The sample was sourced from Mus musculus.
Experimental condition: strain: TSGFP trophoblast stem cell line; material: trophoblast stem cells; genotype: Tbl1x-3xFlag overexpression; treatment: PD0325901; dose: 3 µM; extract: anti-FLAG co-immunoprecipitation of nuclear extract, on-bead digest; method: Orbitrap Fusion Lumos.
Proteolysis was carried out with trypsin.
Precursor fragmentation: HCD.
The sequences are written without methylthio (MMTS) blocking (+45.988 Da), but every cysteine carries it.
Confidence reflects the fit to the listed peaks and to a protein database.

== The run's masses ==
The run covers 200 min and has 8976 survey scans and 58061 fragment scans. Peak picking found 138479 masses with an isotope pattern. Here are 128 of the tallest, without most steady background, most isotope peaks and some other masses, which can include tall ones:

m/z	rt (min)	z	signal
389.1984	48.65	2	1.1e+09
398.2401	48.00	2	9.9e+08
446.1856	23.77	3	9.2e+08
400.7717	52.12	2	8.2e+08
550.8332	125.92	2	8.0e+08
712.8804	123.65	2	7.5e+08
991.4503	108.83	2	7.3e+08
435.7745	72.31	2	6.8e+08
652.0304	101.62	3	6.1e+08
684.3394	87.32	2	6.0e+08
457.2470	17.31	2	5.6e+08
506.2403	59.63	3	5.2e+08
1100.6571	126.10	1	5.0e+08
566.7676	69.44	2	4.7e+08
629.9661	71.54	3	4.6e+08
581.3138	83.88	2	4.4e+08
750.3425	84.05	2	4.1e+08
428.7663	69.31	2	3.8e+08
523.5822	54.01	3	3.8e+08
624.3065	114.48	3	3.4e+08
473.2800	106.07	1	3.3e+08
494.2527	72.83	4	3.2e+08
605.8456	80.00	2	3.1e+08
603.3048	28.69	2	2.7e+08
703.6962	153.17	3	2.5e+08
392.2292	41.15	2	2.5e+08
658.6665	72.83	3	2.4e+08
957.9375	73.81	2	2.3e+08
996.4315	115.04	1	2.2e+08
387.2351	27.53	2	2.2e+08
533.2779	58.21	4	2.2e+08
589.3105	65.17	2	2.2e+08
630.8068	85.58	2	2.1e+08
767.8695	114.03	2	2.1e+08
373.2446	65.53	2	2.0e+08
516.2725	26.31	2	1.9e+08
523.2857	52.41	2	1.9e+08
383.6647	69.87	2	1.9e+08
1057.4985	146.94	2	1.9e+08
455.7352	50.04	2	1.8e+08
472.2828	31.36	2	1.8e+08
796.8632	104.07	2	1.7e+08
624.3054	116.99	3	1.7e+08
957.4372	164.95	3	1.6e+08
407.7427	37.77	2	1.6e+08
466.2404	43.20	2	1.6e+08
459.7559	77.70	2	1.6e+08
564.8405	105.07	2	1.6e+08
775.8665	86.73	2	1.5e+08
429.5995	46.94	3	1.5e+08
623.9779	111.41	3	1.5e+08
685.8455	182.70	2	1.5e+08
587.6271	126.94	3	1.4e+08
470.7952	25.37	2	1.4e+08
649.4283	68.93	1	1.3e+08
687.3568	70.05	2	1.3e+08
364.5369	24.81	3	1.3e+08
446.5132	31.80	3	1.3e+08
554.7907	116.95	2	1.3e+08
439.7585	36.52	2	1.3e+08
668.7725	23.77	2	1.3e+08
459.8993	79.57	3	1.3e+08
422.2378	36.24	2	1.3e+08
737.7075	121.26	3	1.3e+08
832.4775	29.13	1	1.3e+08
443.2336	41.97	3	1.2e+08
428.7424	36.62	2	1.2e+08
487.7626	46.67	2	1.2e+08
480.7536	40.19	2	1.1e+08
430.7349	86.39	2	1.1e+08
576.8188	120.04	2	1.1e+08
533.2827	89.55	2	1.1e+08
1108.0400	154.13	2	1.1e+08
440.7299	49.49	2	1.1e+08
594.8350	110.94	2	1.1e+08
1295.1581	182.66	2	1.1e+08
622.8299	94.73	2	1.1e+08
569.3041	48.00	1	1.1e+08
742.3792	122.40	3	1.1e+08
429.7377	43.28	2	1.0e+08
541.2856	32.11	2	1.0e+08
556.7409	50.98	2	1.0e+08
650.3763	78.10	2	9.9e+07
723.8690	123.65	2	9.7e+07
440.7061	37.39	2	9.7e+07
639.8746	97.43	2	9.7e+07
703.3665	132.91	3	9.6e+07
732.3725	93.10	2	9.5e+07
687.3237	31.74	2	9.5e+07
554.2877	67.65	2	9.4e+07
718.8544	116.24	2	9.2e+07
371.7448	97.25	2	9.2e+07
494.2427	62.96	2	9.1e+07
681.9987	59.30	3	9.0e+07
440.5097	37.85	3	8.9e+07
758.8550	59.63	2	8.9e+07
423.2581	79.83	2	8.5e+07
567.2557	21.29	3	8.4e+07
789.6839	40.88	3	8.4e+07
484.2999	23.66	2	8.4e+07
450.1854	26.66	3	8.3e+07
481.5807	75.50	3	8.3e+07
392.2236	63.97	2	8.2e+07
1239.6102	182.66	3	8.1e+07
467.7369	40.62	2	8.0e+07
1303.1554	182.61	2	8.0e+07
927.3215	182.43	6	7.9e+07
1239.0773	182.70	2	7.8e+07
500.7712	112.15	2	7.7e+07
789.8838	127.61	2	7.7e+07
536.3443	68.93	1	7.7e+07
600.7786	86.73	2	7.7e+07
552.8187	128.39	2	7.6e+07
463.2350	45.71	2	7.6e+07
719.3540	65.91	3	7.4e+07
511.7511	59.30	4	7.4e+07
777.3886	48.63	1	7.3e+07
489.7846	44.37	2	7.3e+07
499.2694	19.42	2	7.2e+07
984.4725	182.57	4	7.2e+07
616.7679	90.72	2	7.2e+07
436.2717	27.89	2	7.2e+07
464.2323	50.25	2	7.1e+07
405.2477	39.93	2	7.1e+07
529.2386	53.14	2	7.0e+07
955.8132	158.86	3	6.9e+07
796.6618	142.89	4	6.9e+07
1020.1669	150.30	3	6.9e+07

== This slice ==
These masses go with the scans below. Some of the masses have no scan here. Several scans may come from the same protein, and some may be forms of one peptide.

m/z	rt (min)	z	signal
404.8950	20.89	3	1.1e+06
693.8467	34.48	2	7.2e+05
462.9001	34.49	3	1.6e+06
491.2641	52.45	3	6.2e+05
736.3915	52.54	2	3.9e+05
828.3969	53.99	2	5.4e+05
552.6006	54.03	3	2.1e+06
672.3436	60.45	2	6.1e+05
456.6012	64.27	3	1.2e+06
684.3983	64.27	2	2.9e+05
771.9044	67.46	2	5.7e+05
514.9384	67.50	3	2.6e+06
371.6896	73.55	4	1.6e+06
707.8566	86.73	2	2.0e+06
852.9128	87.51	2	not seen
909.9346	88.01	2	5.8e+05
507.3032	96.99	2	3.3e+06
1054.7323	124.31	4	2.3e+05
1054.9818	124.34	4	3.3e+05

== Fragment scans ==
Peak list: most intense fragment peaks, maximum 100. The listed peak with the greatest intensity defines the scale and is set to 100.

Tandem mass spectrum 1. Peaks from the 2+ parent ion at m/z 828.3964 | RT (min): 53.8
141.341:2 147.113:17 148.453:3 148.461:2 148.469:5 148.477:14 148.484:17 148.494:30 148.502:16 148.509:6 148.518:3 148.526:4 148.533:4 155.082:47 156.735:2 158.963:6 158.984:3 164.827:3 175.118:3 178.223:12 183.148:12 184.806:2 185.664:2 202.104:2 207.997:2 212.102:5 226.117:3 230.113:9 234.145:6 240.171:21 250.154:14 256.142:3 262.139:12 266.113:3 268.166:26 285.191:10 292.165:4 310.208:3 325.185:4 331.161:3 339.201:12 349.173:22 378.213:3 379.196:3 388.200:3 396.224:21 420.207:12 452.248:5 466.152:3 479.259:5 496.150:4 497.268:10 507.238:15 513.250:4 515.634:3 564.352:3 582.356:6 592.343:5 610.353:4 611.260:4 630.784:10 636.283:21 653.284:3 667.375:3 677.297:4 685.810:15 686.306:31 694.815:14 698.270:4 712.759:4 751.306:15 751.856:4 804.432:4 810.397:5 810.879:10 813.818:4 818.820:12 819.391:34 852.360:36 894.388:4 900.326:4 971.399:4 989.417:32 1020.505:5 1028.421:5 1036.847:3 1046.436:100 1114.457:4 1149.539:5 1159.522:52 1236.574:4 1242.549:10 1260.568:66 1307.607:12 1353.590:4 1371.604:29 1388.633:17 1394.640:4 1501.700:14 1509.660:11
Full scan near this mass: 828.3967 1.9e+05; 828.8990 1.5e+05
ID: GPIQTLGHTDESASDK
Match confidence: 0.99
What each peak is:
147.113  y1
262.139  y2
349.173  y3
420.207  y4
507.238  y5
636.283  y6
751.306  y7
852.360  y8
989.417  y9
1046.436  y10
1159.522  y11
1260.568  y12
630.784  y12 2+
1388.633  y13
694.815  y13 2+
1501.700  y14
155.082  b2
268.166  b3
396.224  b4
497.268  b5
610.353  b6
667.375  b7
804.432  b8
1020.505  b10
1149.539  b11
1236.574  b12
1307.607  b13
1394.640  b14
1509.660  b15
331.161  y3-H2O
971.399  y9-H2O
1028.421  y10-H2O
1242.549  y12-H2O
1371.604  y13-NH3
685.810  y13-H2O 2+
686.306  y13-NH3 2+
250.154  b3-H2O
378.213  b4-H2O
379.196  b4-NH3
479.259  b5-H2O
592.343  b6-H2O
240.171  a3
582.356  a6
819.391  prec-H2O 2+
212.102  int QT-H2O
230.113  int QT
339.201  int PIQ

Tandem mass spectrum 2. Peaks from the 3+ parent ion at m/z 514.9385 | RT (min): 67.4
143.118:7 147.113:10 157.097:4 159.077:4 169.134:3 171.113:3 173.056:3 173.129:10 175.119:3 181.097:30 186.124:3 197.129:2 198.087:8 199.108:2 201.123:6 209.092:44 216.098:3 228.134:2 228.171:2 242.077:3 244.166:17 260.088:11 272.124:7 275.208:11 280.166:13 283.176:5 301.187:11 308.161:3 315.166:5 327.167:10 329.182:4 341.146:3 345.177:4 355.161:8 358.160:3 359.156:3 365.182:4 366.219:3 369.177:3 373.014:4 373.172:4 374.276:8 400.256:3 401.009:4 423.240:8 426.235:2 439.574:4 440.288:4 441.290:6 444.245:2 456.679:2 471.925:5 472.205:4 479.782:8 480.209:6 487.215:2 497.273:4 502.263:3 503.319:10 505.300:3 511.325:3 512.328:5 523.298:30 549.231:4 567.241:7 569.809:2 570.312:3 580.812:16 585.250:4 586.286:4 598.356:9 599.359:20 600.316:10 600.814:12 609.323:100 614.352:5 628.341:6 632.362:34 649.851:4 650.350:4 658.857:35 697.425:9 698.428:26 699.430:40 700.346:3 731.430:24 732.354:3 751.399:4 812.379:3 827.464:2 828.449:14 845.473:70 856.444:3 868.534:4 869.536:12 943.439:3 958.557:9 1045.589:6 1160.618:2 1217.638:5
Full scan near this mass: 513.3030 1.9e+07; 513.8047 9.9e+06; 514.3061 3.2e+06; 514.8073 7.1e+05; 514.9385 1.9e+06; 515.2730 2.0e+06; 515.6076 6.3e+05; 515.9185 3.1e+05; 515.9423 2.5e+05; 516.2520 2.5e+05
ID: EPVGDSINVEEVKK
Match confidence: 0.99
What each peak is:
147.113  y1
275.208  y2
374.276  y3
503.319  y4
632.362  y5
731.430  y6
366.219  y6 2+
845.473  y7
423.240  y7 2+
958.557  y8
479.782  y8 2+
1045.589  y9
523.298  y9 2+
1160.618  y10
580.812  y10 2+
1217.638  y11
609.323  y11 2+
658.857  y12 2+
439.574  y12 3+
471.925  y13 3+
585.250  b6
812.379  b8
614.352  y5-H2O
827.464  y7-H2O
828.449  y7-NH3
600.316  y11-H2O 2+
600.814  y11-NH3 2+
649.851  y12-H2O 2+
650.350  y12-NH3 2+
209.092  b2-H2O
308.161  b3-H2O
365.182  b4-H2O
480.209  b5-H2O
567.241  b6-H2O
199.108  a2
157.097  int VG
169.134  int PV-CO
173.056  int GD
173.129  int SI-CO
197.129  int PV
201.123  int SI
228.134  int IN
228.171  int VK
242.077  int GDS-H2O
260.088  int GDS
272.124  int VGD
315.166  int SIN
358.160  int VEE
359.156  int VGDS
369.177  int PVGD
373.172  int GDSI
472.205  int NVEE

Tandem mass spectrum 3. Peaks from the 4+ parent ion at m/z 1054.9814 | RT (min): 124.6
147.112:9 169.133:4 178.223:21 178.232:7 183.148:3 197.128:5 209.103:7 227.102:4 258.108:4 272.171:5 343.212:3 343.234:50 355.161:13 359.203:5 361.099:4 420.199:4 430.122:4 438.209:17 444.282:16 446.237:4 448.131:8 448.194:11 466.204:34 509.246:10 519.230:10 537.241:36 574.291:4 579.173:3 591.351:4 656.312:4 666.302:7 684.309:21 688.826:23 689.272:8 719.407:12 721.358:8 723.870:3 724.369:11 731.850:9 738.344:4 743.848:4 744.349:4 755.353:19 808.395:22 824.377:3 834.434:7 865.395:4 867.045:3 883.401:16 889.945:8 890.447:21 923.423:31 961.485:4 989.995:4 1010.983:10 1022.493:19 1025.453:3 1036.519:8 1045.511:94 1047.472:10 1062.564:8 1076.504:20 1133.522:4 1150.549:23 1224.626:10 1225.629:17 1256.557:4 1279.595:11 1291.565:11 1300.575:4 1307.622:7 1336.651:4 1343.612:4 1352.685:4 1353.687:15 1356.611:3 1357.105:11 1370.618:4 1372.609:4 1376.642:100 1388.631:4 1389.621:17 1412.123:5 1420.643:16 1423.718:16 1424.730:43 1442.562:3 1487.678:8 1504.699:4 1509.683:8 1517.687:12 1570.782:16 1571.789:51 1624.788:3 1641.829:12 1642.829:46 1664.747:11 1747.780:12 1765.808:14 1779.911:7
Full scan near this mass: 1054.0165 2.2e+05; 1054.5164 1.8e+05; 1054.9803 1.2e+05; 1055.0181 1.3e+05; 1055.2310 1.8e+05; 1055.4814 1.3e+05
ID: GPIQTLGHTDESASDKGPTQMPCNSLQPEQVDSFQSSPR selected as M+1
Match confidence: 0.90
What each peak is:
272.171  y2
359.203  y3
446.237  y4
574.291  y5
721.358  y6
808.395  y7
923.423  y8
1022.493  y9
1150.549  y10
1279.595  y11
1376.642  y12
688.826  y12 2+
1504.699  y13
1307.622  b13
1509.683  b15
755.353  b15 2+
1010.983  b20 2+
1076.504  b21 2+
1256.557  b24 2+
867.045  b25 3+
1356.611  b26 2+
1420.643  b27 2+
1133.522  y10-NH3
1487.678  y13-NH3
743.848  y13-H2O 2+
744.349  y13-NH3 2+
1291.565  b25-NH3 2+
1412.123  b27-NH3 2+
355.161  int QPE
361.099  int PCN
448.131  int PCNS
689.272  int PCNSLQ
1357.105  b26 2+ 13C

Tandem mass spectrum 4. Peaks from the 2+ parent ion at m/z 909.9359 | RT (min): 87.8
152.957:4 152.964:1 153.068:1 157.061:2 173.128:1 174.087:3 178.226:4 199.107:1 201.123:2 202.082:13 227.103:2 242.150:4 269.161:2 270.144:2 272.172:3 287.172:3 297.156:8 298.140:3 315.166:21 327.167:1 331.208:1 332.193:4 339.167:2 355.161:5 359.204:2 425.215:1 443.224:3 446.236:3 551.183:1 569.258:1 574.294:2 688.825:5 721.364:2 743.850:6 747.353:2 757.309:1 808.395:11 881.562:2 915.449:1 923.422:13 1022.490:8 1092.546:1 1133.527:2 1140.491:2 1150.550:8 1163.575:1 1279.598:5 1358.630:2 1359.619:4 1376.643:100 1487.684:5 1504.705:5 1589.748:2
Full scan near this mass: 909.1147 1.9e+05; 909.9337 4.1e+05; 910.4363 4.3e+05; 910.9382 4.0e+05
ID: NSLQPEQVDSFQSSPR
Match confidence: 0.99
What each peak is:
272.172  y2
359.204  y3
446.236  y4
574.294  y5
721.364  y6
808.395  y7
923.422  y8
1022.490  y9
1150.550  y10
1279.598  y11
1376.643  y12
688.825  y12 2+
1504.705  y13
202.082  b2
315.166  b3
443.224  b4
1133.527  y10-NH3
1358.630  y12-H2O
1359.619  y12-NH3
1487.684  y13-NH3
743.850  y13-H2O 2+
297.156  b3-H2O
298.140  b3-NH3
425.215  b4-H2O
174.087  a2
287.172  a3
173.128  int SL-CO
199.107  int PE-CO
201.123  int SL
227.103  int PE
242.150  int LQ
355.161  int QPE
569.258  int PEQVD

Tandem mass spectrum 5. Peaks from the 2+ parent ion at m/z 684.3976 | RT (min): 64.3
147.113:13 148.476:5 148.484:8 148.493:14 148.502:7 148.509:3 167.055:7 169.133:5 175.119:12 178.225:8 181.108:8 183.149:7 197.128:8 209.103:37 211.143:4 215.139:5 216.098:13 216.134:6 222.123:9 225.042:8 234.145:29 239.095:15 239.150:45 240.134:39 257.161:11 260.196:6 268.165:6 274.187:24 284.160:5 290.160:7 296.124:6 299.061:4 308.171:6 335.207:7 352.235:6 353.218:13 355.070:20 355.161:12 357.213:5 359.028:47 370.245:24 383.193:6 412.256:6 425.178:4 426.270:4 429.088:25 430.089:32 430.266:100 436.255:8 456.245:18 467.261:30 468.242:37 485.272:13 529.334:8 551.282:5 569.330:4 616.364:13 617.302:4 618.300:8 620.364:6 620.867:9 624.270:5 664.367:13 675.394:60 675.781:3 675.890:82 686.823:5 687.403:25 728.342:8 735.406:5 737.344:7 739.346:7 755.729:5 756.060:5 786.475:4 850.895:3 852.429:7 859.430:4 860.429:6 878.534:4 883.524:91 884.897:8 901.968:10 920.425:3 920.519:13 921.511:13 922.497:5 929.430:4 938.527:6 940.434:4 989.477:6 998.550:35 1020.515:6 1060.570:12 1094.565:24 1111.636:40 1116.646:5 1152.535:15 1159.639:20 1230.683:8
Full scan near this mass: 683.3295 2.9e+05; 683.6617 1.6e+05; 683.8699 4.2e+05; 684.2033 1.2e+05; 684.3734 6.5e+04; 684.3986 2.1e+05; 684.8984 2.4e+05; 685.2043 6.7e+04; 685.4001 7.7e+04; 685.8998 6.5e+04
ID: QKIDPVASVPVSK
Match confidence: 0.99
What each peak is:
147.113  y1
234.145  y2
430.266  y4
529.334  y5
616.364  y6
687.403  y7
786.475  y8
883.524  y9
998.550  y10
1111.636  y11
620.364  y12 2+
257.161  b2
370.245  b3
485.272  b4
938.527  b9
216.134  y2-H2O
412.256  y4-H2O
239.150  b2-H2O
240.134  b2-NH3
352.235  b3-H2O
353.218  b3-NH3
467.261  b4-H2O
468.242  b4-NH3
664.367  b6-NH3
735.406  b7-NH3
920.519  b9-H2O
921.511  b9-NH3
1116.646  b11-H2O
675.394  prec-H2O 2+
675.890  prec-NH3 2+
169.133  int PV-CO
197.128  int PV
268.165  int PVA
284.160  int SVP
357.213  int KID
383.193  int DPVA
620.867  y12 2+ 13C

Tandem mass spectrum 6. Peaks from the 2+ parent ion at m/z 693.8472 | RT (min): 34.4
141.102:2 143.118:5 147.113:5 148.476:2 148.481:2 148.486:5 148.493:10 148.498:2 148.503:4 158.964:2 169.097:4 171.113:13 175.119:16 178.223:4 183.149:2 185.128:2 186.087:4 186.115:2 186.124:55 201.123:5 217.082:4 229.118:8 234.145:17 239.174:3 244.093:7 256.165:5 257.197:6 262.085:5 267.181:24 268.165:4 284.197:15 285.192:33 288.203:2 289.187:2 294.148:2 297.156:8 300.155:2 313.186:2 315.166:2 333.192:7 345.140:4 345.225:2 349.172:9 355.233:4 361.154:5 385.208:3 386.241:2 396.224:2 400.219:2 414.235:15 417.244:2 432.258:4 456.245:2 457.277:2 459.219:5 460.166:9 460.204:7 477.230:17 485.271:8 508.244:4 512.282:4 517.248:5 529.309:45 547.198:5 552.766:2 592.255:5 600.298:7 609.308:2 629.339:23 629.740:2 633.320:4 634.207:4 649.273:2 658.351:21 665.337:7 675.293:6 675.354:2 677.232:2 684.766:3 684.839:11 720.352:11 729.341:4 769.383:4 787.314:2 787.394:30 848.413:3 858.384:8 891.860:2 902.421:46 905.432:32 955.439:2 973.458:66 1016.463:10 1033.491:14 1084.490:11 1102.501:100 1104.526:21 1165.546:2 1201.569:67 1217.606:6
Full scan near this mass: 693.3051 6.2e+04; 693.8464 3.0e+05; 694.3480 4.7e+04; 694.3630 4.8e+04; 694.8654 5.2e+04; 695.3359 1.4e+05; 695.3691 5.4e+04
ID: GKVEADEEPSAVR
Match confidence: 0.99
What each peak is:
175.119  y1
345.225  y3
432.258  y4
529.309  y5
658.351  y6
787.394  y7
902.421  y8
973.458  y9
1102.501  y10
1201.569  y11
665.337  y12 2+
186.124  b2
285.192  b3
414.235  b4
485.271  b5
600.298  b6
729.341  b7
858.384  b8
955.439  b9
512.282  y5-NH3
769.383  y7-H2O
1084.490  y10-H2O
169.097  b2-NH3
267.181  b3-H2O
268.165  b3-NH3
396.224  b4-H2O
257.197  a3
386.241  a4
457.277  a5
684.839  prec-H2O 2+
201.123  int VE-CO
229.118  int VE
300.155  int VEA
Likely interfering peptide: AVLAQGQSSEQAAK/2 at m/z 694.36, with y1 147.113, b2 171.113, b3 284.197, y3 289.187, b4 355.233, y4 417.244, y6 633.320, y7 720.352, y8 848.413, y9 905.432, y10 1033.491, y11 1104.526, y12 1217.606

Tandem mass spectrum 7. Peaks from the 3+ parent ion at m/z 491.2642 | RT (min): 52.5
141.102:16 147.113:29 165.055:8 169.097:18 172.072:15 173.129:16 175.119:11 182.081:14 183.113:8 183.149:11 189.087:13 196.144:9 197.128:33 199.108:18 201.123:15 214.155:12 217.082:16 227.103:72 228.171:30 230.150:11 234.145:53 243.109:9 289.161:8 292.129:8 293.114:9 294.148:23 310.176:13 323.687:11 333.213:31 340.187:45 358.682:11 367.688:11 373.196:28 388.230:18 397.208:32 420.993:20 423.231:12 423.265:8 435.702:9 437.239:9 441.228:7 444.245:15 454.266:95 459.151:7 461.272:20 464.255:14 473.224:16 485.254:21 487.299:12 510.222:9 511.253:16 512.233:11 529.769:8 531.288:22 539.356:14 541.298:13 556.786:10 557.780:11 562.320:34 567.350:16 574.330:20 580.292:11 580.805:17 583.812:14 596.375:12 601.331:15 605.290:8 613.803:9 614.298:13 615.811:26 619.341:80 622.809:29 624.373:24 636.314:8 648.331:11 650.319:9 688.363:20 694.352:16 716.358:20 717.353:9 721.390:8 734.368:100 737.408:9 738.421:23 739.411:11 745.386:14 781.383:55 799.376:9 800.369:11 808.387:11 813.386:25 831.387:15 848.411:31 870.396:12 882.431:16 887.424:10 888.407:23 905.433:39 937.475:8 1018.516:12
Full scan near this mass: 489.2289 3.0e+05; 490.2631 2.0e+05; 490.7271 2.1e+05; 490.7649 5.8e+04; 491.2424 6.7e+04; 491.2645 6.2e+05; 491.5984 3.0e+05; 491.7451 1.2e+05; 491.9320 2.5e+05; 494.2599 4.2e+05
ID: KVPEIGNN(+0.98)GTQVSK
Match confidence: 0.99
What each peak is:
147.113  y1
234.145  y2
333.213  y3
461.272  y4
562.320  y5
619.341  y6
310.176  y6 2+
734.368  y7
367.688  y7 2+
848.411  y8
905.433  y9
1018.516  y10
622.809  y12 2+
228.171  b2
454.266  b4
567.350  b5
624.373  b6
738.421  b7
444.245  y4-NH3
601.331  y6-H2O
716.358  y7-H2O
358.682  y7-H2O 2+
831.387  y8-NH3
887.424  y9-H2O
888.407  y9-NH3
613.803  y12-H2O 2+
614.298  y12-NH3 2+
437.239  b4-NH3
721.390  b7-NH3
539.356  a5
596.375  a6
172.072  int GN
197.128  int VP
199.108  int PE-CO
227.103  int PE
340.187  int PEI
397.208  int PEIG
511.253  int PEIGN

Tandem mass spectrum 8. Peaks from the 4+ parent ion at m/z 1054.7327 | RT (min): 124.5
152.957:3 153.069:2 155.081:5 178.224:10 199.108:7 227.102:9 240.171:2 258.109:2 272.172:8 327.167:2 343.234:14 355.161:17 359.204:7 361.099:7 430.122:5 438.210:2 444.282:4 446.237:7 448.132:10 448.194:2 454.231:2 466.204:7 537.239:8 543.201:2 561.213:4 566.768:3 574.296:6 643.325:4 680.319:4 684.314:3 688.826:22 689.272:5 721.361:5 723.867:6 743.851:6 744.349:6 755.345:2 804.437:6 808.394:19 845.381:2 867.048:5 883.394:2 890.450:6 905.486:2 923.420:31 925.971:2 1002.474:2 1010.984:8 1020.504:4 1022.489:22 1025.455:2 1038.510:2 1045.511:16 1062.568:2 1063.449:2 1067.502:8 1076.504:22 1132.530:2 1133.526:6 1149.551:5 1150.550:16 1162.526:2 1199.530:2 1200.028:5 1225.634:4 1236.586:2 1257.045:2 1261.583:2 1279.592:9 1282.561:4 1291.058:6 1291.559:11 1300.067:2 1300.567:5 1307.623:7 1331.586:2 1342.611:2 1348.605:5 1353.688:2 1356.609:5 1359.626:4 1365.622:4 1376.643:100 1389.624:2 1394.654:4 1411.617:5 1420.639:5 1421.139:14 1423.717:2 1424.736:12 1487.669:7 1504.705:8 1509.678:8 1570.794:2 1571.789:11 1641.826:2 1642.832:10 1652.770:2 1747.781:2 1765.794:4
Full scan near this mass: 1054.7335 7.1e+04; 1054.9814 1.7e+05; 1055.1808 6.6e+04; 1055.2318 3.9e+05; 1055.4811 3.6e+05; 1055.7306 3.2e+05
Compared with scan 4, the neutral mass is about 2397.04 Da heavier. The peaks in common include that scan's y7, y8, y9, y10, y11, y12, y12 2+ and y13.
ID: GPIQTLGHTDESASDKGPTQMPCNSLQPEQVDSFQSSPR
Match confidence: 0.99
What each peak is:
272.172  y2
359.204  y3
446.237  y4
574.296  y5
721.361  y6
808.394  y7
923.420  y8
1022.489  y9
1150.550  y10
1279.592  y11
1376.643  y12
688.826  y12 2+
1504.705  y13
155.081  b2
804.437  b8
905.486  b9
1020.504  b10
1149.551  b11
1236.586  b12
1307.623  b13
1394.654  b14
1509.678  b15
755.345  b15 2+
1010.984  b20 2+
1076.504  b21 2+
1199.530  b23 2+
1300.067  b25 2+
867.048  b25 3+
1356.609  b26 2+
1420.639  b27 2+
1133.526  y10-NH3
1359.626  y12-NH3
680.319  y12-NH3 2+
1487.669  y13-NH3
743.851  y13-H2O 2+
744.349  y13-NH3 2+
1132.530  b11-NH3
566.768  b11-NH3 2+
1002.474  b20-NH3 2+
1067.502  b21-H2O 2+
1291.058  b25-H2O 2+
1291.559  b25-NH3 2+
240.171  a3
199.108  int PT
227.102  int PE
258.109  int EQ
327.167  int PTQ
355.161  int QPE
361.099  int PCN
448.132  int PCNS
454.231  int PEQV
561.213  int PCNSL
689.272  int PCNSLQ
1200.028  b23 2+ 13C
1421.139  b27 2+ 13C

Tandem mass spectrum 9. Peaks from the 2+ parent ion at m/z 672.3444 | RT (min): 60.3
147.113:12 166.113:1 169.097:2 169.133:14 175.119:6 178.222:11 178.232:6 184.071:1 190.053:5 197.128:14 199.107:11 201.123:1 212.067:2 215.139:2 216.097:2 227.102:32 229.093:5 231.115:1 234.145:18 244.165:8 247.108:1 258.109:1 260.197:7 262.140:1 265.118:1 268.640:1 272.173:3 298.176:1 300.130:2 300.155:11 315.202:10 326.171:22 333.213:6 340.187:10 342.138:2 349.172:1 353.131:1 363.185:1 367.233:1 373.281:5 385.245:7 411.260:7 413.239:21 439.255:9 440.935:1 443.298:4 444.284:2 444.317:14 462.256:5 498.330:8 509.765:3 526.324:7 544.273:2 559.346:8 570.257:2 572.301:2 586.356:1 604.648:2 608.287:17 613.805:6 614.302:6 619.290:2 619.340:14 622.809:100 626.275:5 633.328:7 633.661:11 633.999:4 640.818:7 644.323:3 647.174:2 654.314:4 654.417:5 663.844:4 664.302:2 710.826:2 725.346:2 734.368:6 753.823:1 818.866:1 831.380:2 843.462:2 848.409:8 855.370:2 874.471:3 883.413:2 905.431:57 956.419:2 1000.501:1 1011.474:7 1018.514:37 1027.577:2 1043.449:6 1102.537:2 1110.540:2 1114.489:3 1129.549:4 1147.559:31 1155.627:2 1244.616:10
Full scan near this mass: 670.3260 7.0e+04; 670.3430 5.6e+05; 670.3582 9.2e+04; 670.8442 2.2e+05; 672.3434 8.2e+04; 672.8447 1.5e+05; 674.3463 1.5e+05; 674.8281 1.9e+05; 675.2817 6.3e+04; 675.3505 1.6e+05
Against scan 7, this peptide measures about 128.10 Da lighter. The peaks in common include that scan's y2, y3, y6, y7, y8, y9, y10 and y12 2+. Moved by the same mass: scan 7's b4 to 326.171 (b3 here), b5 to 439.255 (b4 here).
ID: VPEIGNN(+0.98)GTQVSK
Match confidence: 0.99
What each peak is:
147.113  y1
234.145  y2
333.213  y3
619.340  y6
734.368  y7
848.409  y8
905.431  y9
1018.514  y10
509.765  y10 2+
1147.559  y11
1244.616  y12
622.809  y12 2+
197.128  b2
326.171  b3
439.255  b4
725.346  b7
883.413  b9
1011.474  b10
1110.540  b11
315.202  y3-H2O
831.380  y8-NH3
1000.501  y10-H2O
1129.549  y11-H2O
613.805  y12-H2O 2+
614.302  y12-NH3 2+
169.133  a2
298.176  a3
411.260  a4
199.107  int PE-CO
227.102  int PE
300.155  int EIG
340.187  int PEI
626.275  int PEIGNN(+0.98)

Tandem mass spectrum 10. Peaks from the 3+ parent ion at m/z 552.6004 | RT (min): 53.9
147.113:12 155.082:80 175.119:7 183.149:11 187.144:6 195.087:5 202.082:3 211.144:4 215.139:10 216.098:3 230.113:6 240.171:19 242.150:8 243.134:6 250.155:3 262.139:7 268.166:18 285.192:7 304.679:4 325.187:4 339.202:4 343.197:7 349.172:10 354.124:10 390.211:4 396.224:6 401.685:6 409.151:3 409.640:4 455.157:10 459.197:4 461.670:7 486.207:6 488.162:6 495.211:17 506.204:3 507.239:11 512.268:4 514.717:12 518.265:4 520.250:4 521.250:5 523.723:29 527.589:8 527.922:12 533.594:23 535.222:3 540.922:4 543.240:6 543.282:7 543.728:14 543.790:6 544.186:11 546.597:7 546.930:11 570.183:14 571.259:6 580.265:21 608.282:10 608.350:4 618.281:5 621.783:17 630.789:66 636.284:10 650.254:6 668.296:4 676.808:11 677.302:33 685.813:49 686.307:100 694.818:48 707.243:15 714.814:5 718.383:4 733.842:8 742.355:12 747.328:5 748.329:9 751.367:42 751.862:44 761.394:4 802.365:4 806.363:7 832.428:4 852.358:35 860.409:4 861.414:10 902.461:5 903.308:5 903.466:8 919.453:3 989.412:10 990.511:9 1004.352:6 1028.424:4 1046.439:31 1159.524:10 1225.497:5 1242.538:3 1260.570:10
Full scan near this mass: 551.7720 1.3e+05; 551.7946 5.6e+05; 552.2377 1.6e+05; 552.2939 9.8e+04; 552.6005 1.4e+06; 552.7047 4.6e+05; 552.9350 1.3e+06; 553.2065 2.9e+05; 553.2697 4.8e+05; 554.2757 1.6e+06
Same neutral mass as scan 1, in a different charge state and at about the same time. Shared peaks include that scan's y6, y8, y9, y10, y11, y12, y12 2+ and y13 2+.
ID: GPIQTLGHTDESASDK
Match confidence: 0.99
What each peak is:
147.113  y1
262.139  y2
349.172  y3
507.239  y5
636.284  y6
852.358  y8
989.412  y9
495.211  y9 2+
1046.439  y10
523.723  y10 2+
1159.524  y11
580.265  y11 2+
1260.570  y12
630.789  y12 2+
694.818  y13 2+
751.367  y14 2+
533.594  y15 3+
155.082  b2
268.166  b3
396.224  b4
486.207  y9-H2O 2+
1028.424  y10-H2O
514.717  y10-H2O 2+
571.259  y11-H2O 2+
621.783  y12-H2O 2+
685.813  y13-H2O 2+
686.307  y13-NH3 2+
742.355  y14-H2O 2+
250.155  b3-H2O
240.171  a3
546.597  prec-H2O 3+
546.930  prec-NH3 3+
183.149  int PI-CO
187.144  int TL-CO
195.087  int GH
211.144  int PI
215.139  int TL
230.113  int QT
242.150  int IQ
325.187  int IQT-H2O
339.202  int PIQ
343.197  int IQT

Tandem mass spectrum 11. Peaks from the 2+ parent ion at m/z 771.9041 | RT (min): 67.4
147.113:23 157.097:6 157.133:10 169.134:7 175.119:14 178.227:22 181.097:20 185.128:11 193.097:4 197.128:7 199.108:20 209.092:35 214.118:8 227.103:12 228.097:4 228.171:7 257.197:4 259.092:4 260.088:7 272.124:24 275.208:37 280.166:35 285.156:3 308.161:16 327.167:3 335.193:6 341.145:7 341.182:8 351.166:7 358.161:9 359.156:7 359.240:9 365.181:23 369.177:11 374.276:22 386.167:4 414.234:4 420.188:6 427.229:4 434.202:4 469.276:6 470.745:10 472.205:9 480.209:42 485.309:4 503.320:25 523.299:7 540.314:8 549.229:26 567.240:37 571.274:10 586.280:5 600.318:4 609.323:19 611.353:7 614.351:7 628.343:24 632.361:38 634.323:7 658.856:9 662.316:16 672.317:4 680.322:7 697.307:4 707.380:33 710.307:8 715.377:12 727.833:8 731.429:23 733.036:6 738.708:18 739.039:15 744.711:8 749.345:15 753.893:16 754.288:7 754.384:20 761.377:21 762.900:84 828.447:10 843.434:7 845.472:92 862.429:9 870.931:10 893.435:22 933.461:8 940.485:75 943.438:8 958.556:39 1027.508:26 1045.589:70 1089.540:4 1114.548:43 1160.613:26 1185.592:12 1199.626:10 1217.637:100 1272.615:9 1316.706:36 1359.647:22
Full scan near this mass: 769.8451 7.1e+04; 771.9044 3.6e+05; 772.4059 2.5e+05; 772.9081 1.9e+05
Same neutral mass as scan 2, in a different charge state and at about the same time. The peaks in common include that scan's y7, y8, y9, y9 2+, y10, y11, y11 2+ and y12 2+.
ID: EPVGDSINVEEVKK
Match confidence: 0.99
What each peak is:
147.113  y1
275.208  y2
374.276  y3
503.320  y4
632.361  y5
731.429  y6
845.472  y7
958.556  y8
1045.589  y9
523.299  y9 2+
1160.613  y10
1217.637  y11
609.323  y11 2+
1316.706  y12
658.856  y12 2+
707.380  y13 2+
227.103  b2
257.197  y2-H2O
485.309  y4-H2O
614.351  y5-H2O
828.447  y7-NH3
414.234  y7-H2O 2+
1199.626  y11-H2O
600.318  y11-H2O 2+
209.092  b2-H2O
308.161  b3-H2O
365.181  b4-H2O
480.209  b5-H2O
567.240  b6-H2O
680.322  b7-H2O
893.435  b9-H2O
199.108  a2
762.900  prec-H2O 2+
157.097  int VG
169.134  int PV-CO
197.128  int PV
214.118  int NV
228.171  int VK
259.092  int EE
260.088  int GDS
272.124  int VGD
358.161  int VEE
359.156  int VGDS
369.177  int PVGD
472.205  int NVEE
Likely interfering peptide: AISSASSPQSPGDALR/2 at m/z 772.39, with y1 175.119, b2 185.128, y3 359.240, y6 628.343, y7 715.377, y8 843.434, y9 940.485, y11 1114.548, y12 1185.592, y13 1272.615, y14 1359.647

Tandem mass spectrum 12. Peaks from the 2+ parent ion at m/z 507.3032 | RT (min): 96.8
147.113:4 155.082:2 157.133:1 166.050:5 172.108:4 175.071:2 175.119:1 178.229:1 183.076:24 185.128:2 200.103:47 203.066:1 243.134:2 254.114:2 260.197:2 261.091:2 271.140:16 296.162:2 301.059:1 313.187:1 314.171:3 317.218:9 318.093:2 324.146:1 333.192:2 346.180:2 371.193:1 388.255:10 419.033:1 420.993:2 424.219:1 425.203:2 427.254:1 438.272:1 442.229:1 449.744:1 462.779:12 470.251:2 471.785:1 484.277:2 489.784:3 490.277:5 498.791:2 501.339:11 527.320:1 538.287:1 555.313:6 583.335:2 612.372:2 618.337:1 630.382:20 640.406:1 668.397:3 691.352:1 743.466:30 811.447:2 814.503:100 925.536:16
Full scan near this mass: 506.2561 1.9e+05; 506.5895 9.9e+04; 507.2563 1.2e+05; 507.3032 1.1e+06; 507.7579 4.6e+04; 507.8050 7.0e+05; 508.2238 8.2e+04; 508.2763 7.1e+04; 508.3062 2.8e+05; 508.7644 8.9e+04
ID: AQALELAGLK
Match confidence: 0.99
What each peak is:
147.113  y1
260.197  y2
317.218  y3
388.255  y4
501.339  y5
630.382  y6
743.466  y7
814.503  y8
471.785  y9 2+
200.103  b2
271.140  b3
612.372  y6-H2O
925.536  y9-NH3
462.779  y9-H2O 2+
183.076  b2-NH3
254.114  b3-NH3
172.108  a2
498.791  prec-NH3 2+
157.133  int AL-CO
185.128  int AL
243.134  int LE
296.162  int ALE-H2O
313.187  int QAL
314.171  int ALE
371.193  int ELAG
427.254  int ALEL
442.229  int QALE

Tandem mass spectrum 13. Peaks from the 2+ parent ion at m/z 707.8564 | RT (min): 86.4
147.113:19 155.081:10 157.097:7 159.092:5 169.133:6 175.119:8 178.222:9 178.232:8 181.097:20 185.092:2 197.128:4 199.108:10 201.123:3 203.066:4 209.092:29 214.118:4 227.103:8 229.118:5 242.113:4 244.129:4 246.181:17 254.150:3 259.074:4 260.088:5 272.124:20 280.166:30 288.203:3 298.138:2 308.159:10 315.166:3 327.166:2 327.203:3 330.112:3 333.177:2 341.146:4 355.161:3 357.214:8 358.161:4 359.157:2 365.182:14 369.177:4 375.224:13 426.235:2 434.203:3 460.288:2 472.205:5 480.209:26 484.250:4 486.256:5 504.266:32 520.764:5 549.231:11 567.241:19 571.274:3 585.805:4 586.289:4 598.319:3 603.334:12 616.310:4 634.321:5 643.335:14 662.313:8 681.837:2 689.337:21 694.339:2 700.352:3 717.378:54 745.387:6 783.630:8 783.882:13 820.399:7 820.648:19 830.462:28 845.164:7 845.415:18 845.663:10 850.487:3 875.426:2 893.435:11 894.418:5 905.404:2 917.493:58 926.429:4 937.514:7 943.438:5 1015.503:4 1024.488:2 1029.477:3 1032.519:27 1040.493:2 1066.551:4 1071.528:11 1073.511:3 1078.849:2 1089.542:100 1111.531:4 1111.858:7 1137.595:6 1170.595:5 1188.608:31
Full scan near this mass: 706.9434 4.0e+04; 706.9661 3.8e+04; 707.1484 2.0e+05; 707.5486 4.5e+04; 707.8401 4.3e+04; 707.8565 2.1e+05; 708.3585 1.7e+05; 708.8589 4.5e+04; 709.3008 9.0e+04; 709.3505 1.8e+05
Against scan 11, the neutral mass is about 128.10 Da lighter. Shared peaks include that scan's b2 and y1. Shifted by that mass: that scan's y3 to 246.181 (y2 here), y4 to 375.224 (y3 here), y5 to 504.266 (y4 here), y6 to 603.334 (y5 here), y7 to 717.378 (y6 here).
ID: EPVGDSINVEEVK
Match confidence: 0.99
What each peak is:
147.113  y1
246.181  y2
375.224  y3
504.266  y4
603.334  y5
717.378  y6
830.462  y7
917.493  y8
1032.519  y9
1089.542  y10
1188.608  y11
643.335  y12 2+
227.103  b2
1040.493  b10
357.214  y3-H2O
486.256  y4-H2O
700.352  y6-NH3
1015.503  y9-NH3
1071.528  y10-H2O
1170.595  y11-H2O
585.805  y11-H2O 2+
209.092  b2-H2O
308.159  b3-H2O
365.182  b4-H2O
480.209  b5-H2O
567.241  b6-H2O
893.435  b9-H2O
894.418  b9-NH3
199.108  a2
157.097  int VG
169.133  int PV-CO
197.128  int PV
201.123  int SI
203.066  int DS
214.118  int NV
229.118  int VE
254.150  int PVG
260.088  int GDS
272.124  int VGD
315.166  int SIN
327.203  int INV
358.161  int VEE
359.157  int VGDS
369.177  int PVGD
472.205  int NVEE

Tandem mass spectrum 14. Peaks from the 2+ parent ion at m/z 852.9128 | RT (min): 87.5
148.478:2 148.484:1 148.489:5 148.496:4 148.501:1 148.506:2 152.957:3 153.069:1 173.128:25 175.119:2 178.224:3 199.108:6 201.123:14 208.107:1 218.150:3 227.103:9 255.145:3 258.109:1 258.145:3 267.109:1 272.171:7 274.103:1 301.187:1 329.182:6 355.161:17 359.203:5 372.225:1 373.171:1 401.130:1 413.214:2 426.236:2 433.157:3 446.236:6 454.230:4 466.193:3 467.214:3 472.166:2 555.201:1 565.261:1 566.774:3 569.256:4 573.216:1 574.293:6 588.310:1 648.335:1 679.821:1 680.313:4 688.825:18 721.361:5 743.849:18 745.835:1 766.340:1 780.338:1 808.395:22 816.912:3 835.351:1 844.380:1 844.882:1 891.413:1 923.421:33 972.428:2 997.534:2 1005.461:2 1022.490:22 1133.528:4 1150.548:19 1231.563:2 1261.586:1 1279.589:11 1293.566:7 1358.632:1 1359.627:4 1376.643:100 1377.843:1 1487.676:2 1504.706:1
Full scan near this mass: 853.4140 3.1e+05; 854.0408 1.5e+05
Relative to scan 4, this peptide measures about 114.05 Da lighter. Shared peaks include scan 4's y7, y8, y9, y10, y11, y12, y12 2+ and y13. Moved by the same mass: scan 4's b3 to 201.123 (b2 here), b4 to 329.182 (b3 here).
ID: SLQPEQVDSFQSSPR
Match confidence: 0.99
What each peak is:
175.119  y1
272.171  y2
359.203  y3
446.236  y4
574.293  y5
721.361  y6
808.395  y7
923.421  y8
1022.490  y9
1150.548  y10
1279.589  y11
1376.643  y12
688.825  y12 2+
1504.706  y13
201.123  b2
329.182  b3
426.236  b4
255.145  y2-NH3
1005.461  y9-NH3
1133.528  y10-NH3
566.774  y10-H2O 2+
1261.586  y11-H2O
1358.632  y12-H2O
1359.627  y12-NH3
679.821  y12-H2O 2+
680.313  y12-NH3 2+
1487.676  y13-NH3
743.849  y13-H2O 2+
173.128  a2
301.187  a3
199.108  int PE-CO
227.103  int PE
258.109  int EQ
355.161  int QPE
454.230  int PEQV
569.256  int PEQVD

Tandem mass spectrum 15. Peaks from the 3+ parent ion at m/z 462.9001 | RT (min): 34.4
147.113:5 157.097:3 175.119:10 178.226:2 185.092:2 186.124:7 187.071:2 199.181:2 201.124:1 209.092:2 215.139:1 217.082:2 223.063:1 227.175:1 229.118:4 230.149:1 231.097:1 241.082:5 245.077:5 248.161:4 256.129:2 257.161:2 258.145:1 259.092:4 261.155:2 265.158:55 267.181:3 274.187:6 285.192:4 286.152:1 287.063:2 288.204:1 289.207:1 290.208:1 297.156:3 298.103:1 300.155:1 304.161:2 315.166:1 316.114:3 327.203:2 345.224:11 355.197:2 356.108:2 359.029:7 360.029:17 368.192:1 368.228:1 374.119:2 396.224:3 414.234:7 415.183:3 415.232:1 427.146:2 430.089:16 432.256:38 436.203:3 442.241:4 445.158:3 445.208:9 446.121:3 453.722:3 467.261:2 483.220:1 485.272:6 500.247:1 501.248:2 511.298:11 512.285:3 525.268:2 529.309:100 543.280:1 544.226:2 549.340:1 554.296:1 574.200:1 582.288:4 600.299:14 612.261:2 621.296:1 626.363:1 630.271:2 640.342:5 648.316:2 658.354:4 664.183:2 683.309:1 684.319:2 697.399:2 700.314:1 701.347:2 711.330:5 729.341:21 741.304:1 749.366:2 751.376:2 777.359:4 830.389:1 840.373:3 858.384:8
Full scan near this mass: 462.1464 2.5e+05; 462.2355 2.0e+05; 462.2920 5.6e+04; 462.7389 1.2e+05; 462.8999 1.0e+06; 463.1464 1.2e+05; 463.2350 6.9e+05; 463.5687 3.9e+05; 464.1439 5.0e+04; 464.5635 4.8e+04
Same neutral mass as scan 6, at another charge and at about the same time. Shared peaks include that scan's b6, b7, b8, y1, y3, y4, y5 and y6.
ID: GKVEADEEPSAVR
Match confidence: 0.99
What each peak is:
175.119  y1
274.187  y2
345.224  y3
432.256  y4
529.309  y5
265.158  y5 2+
658.354  y6
186.124  b2
285.192  b3
414.234  b4
485.272  b5
600.299  b6
729.341  b7
858.384  b8
257.161  y2-NH3
415.232  y4-NH3
511.298  y5-H2O
512.285  y5-NH3
640.342  y6-H2O
267.181  b3-H2O
396.224  b4-H2O
467.261  b5-H2O
582.288  b6-H2O
711.330  b7-H2O
840.373  b8-H2O
701.347  a7
830.389  a8
157.097  int PS-CO
185.092  int PS
187.071  int AD
201.124  int VE-CO
217.082  int DE-CO
229.118  int VE
231.097  int EE-CO
241.082  int EE-H2O
245.077  int DE
256.129  int PSA
258.145  int SAV
259.092  int EE
298.103  int EAD-H2O
300.155  int VEA
316.114  int EAD
355.197  int PSAV
356.108  int DEE-H2O
374.119  int DEE
415.183  int VEAD
445.158  int EADE

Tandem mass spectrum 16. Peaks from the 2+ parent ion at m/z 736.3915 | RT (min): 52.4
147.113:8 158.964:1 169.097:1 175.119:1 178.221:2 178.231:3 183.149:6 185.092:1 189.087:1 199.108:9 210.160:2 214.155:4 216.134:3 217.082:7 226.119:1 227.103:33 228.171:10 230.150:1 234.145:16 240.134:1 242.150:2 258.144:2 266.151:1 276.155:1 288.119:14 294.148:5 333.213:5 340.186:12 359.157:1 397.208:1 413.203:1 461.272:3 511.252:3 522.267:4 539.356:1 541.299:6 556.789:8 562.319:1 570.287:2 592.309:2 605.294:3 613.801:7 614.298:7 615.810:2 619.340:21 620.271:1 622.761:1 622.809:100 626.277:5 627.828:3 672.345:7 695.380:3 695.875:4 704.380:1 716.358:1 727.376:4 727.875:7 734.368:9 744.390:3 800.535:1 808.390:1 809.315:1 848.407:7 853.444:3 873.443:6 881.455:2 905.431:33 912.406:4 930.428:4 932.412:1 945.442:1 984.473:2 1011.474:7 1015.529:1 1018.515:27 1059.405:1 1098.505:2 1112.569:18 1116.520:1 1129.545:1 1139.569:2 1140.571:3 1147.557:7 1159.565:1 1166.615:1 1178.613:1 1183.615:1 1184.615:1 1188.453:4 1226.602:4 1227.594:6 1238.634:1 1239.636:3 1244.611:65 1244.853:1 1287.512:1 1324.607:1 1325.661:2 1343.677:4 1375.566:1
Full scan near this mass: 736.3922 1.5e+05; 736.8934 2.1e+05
Same neutral mass as scan 7, at another charge and at about the same time. Recurring here: scan 7's y4, y5, y6, y7, y8, y9, y10 and y12 2+.
ID: KVPEIGNN(+0.98)GTQVSK
Match confidence: 0.99
What each peak is:
147.113  y1
234.145  y2
333.213  y3
461.272  y4
562.319  y5
619.340  y6
734.368  y7
848.407  y8
905.431  y9
1018.515  y10
1147.557  y11
1244.611  y12
622.809  y12 2+
1343.677  y13
672.345  y13 2+
228.171  b2
853.444  b8
1139.569  b11
570.287  b11 2+
1238.634  b12
1325.661  b13
216.134  y2-H2O
716.358  y7-H2O
1129.545  y11-H2O
1226.602  y12-H2O
1227.594  y12-NH3
613.801  y12-H2O 2+
614.298  y12-NH3 2+
210.160  b2-H2O
727.875  prec-NH3 2+
199.108  int PE-CO
227.103  int PE
340.186  int PEI
397.208  int PEIG
511.252  int PEIGN
626.277  int PEIGNN(+0.98)

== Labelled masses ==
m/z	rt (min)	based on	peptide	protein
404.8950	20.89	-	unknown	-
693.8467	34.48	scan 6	GKVEADEEPSAVR	Mki67
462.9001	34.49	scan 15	GKVEADEEPSAVR	Mki67
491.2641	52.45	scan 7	KVPEIGNN(+0.98)GTQVSK	Mki67
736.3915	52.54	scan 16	KVPEIGNN(+0.98)GTQVSK	Mki67
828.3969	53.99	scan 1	GPIQTLGHTDESASDK	Mki67
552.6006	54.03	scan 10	GPIQTLGHTDESASDK	Mki67
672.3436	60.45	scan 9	VPEIGNN(+0.98)GTQVSK	Mki67
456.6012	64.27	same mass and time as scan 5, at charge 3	QKIDPVASVPVSK	Mki67
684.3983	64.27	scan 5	QKIDPVASVPVSK	Mki67
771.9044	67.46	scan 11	EPVGDSINVEEVKK	Mki67
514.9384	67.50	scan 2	EPVGDSINVEEVKK	Mki67
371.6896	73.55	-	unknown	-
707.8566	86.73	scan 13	EPVGDSINVEEVK	Mki67
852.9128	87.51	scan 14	SLQPEQVDSFQSSPR	Mki67
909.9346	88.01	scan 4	NSLQPEQVDSFQSSPR	Mki67
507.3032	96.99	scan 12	AQALELAGLK	Mki67
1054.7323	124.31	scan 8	GPIQTLGHTDESASDKGPTQMPCNSLQPEQVDSFQSSPR	Mki67
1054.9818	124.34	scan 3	GPIQTLGHTDESASDKGPTQMPCNSLQPEQVDSFQSSPR selected as M+1	Mki67

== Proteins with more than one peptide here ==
- Scans 1, 2, 3, 4, 5, 6, 7, 8, 9, 10, 11, 12, 13, 14, 15 and 16: 11 peptides of Proliferation marker protein Ki-67 (Mki67, E9PVX6). These scans cover residues 2695-2708, 2712-2724, 2734-2782, 2789-2801 and 2815-2828 of its 3177 residues.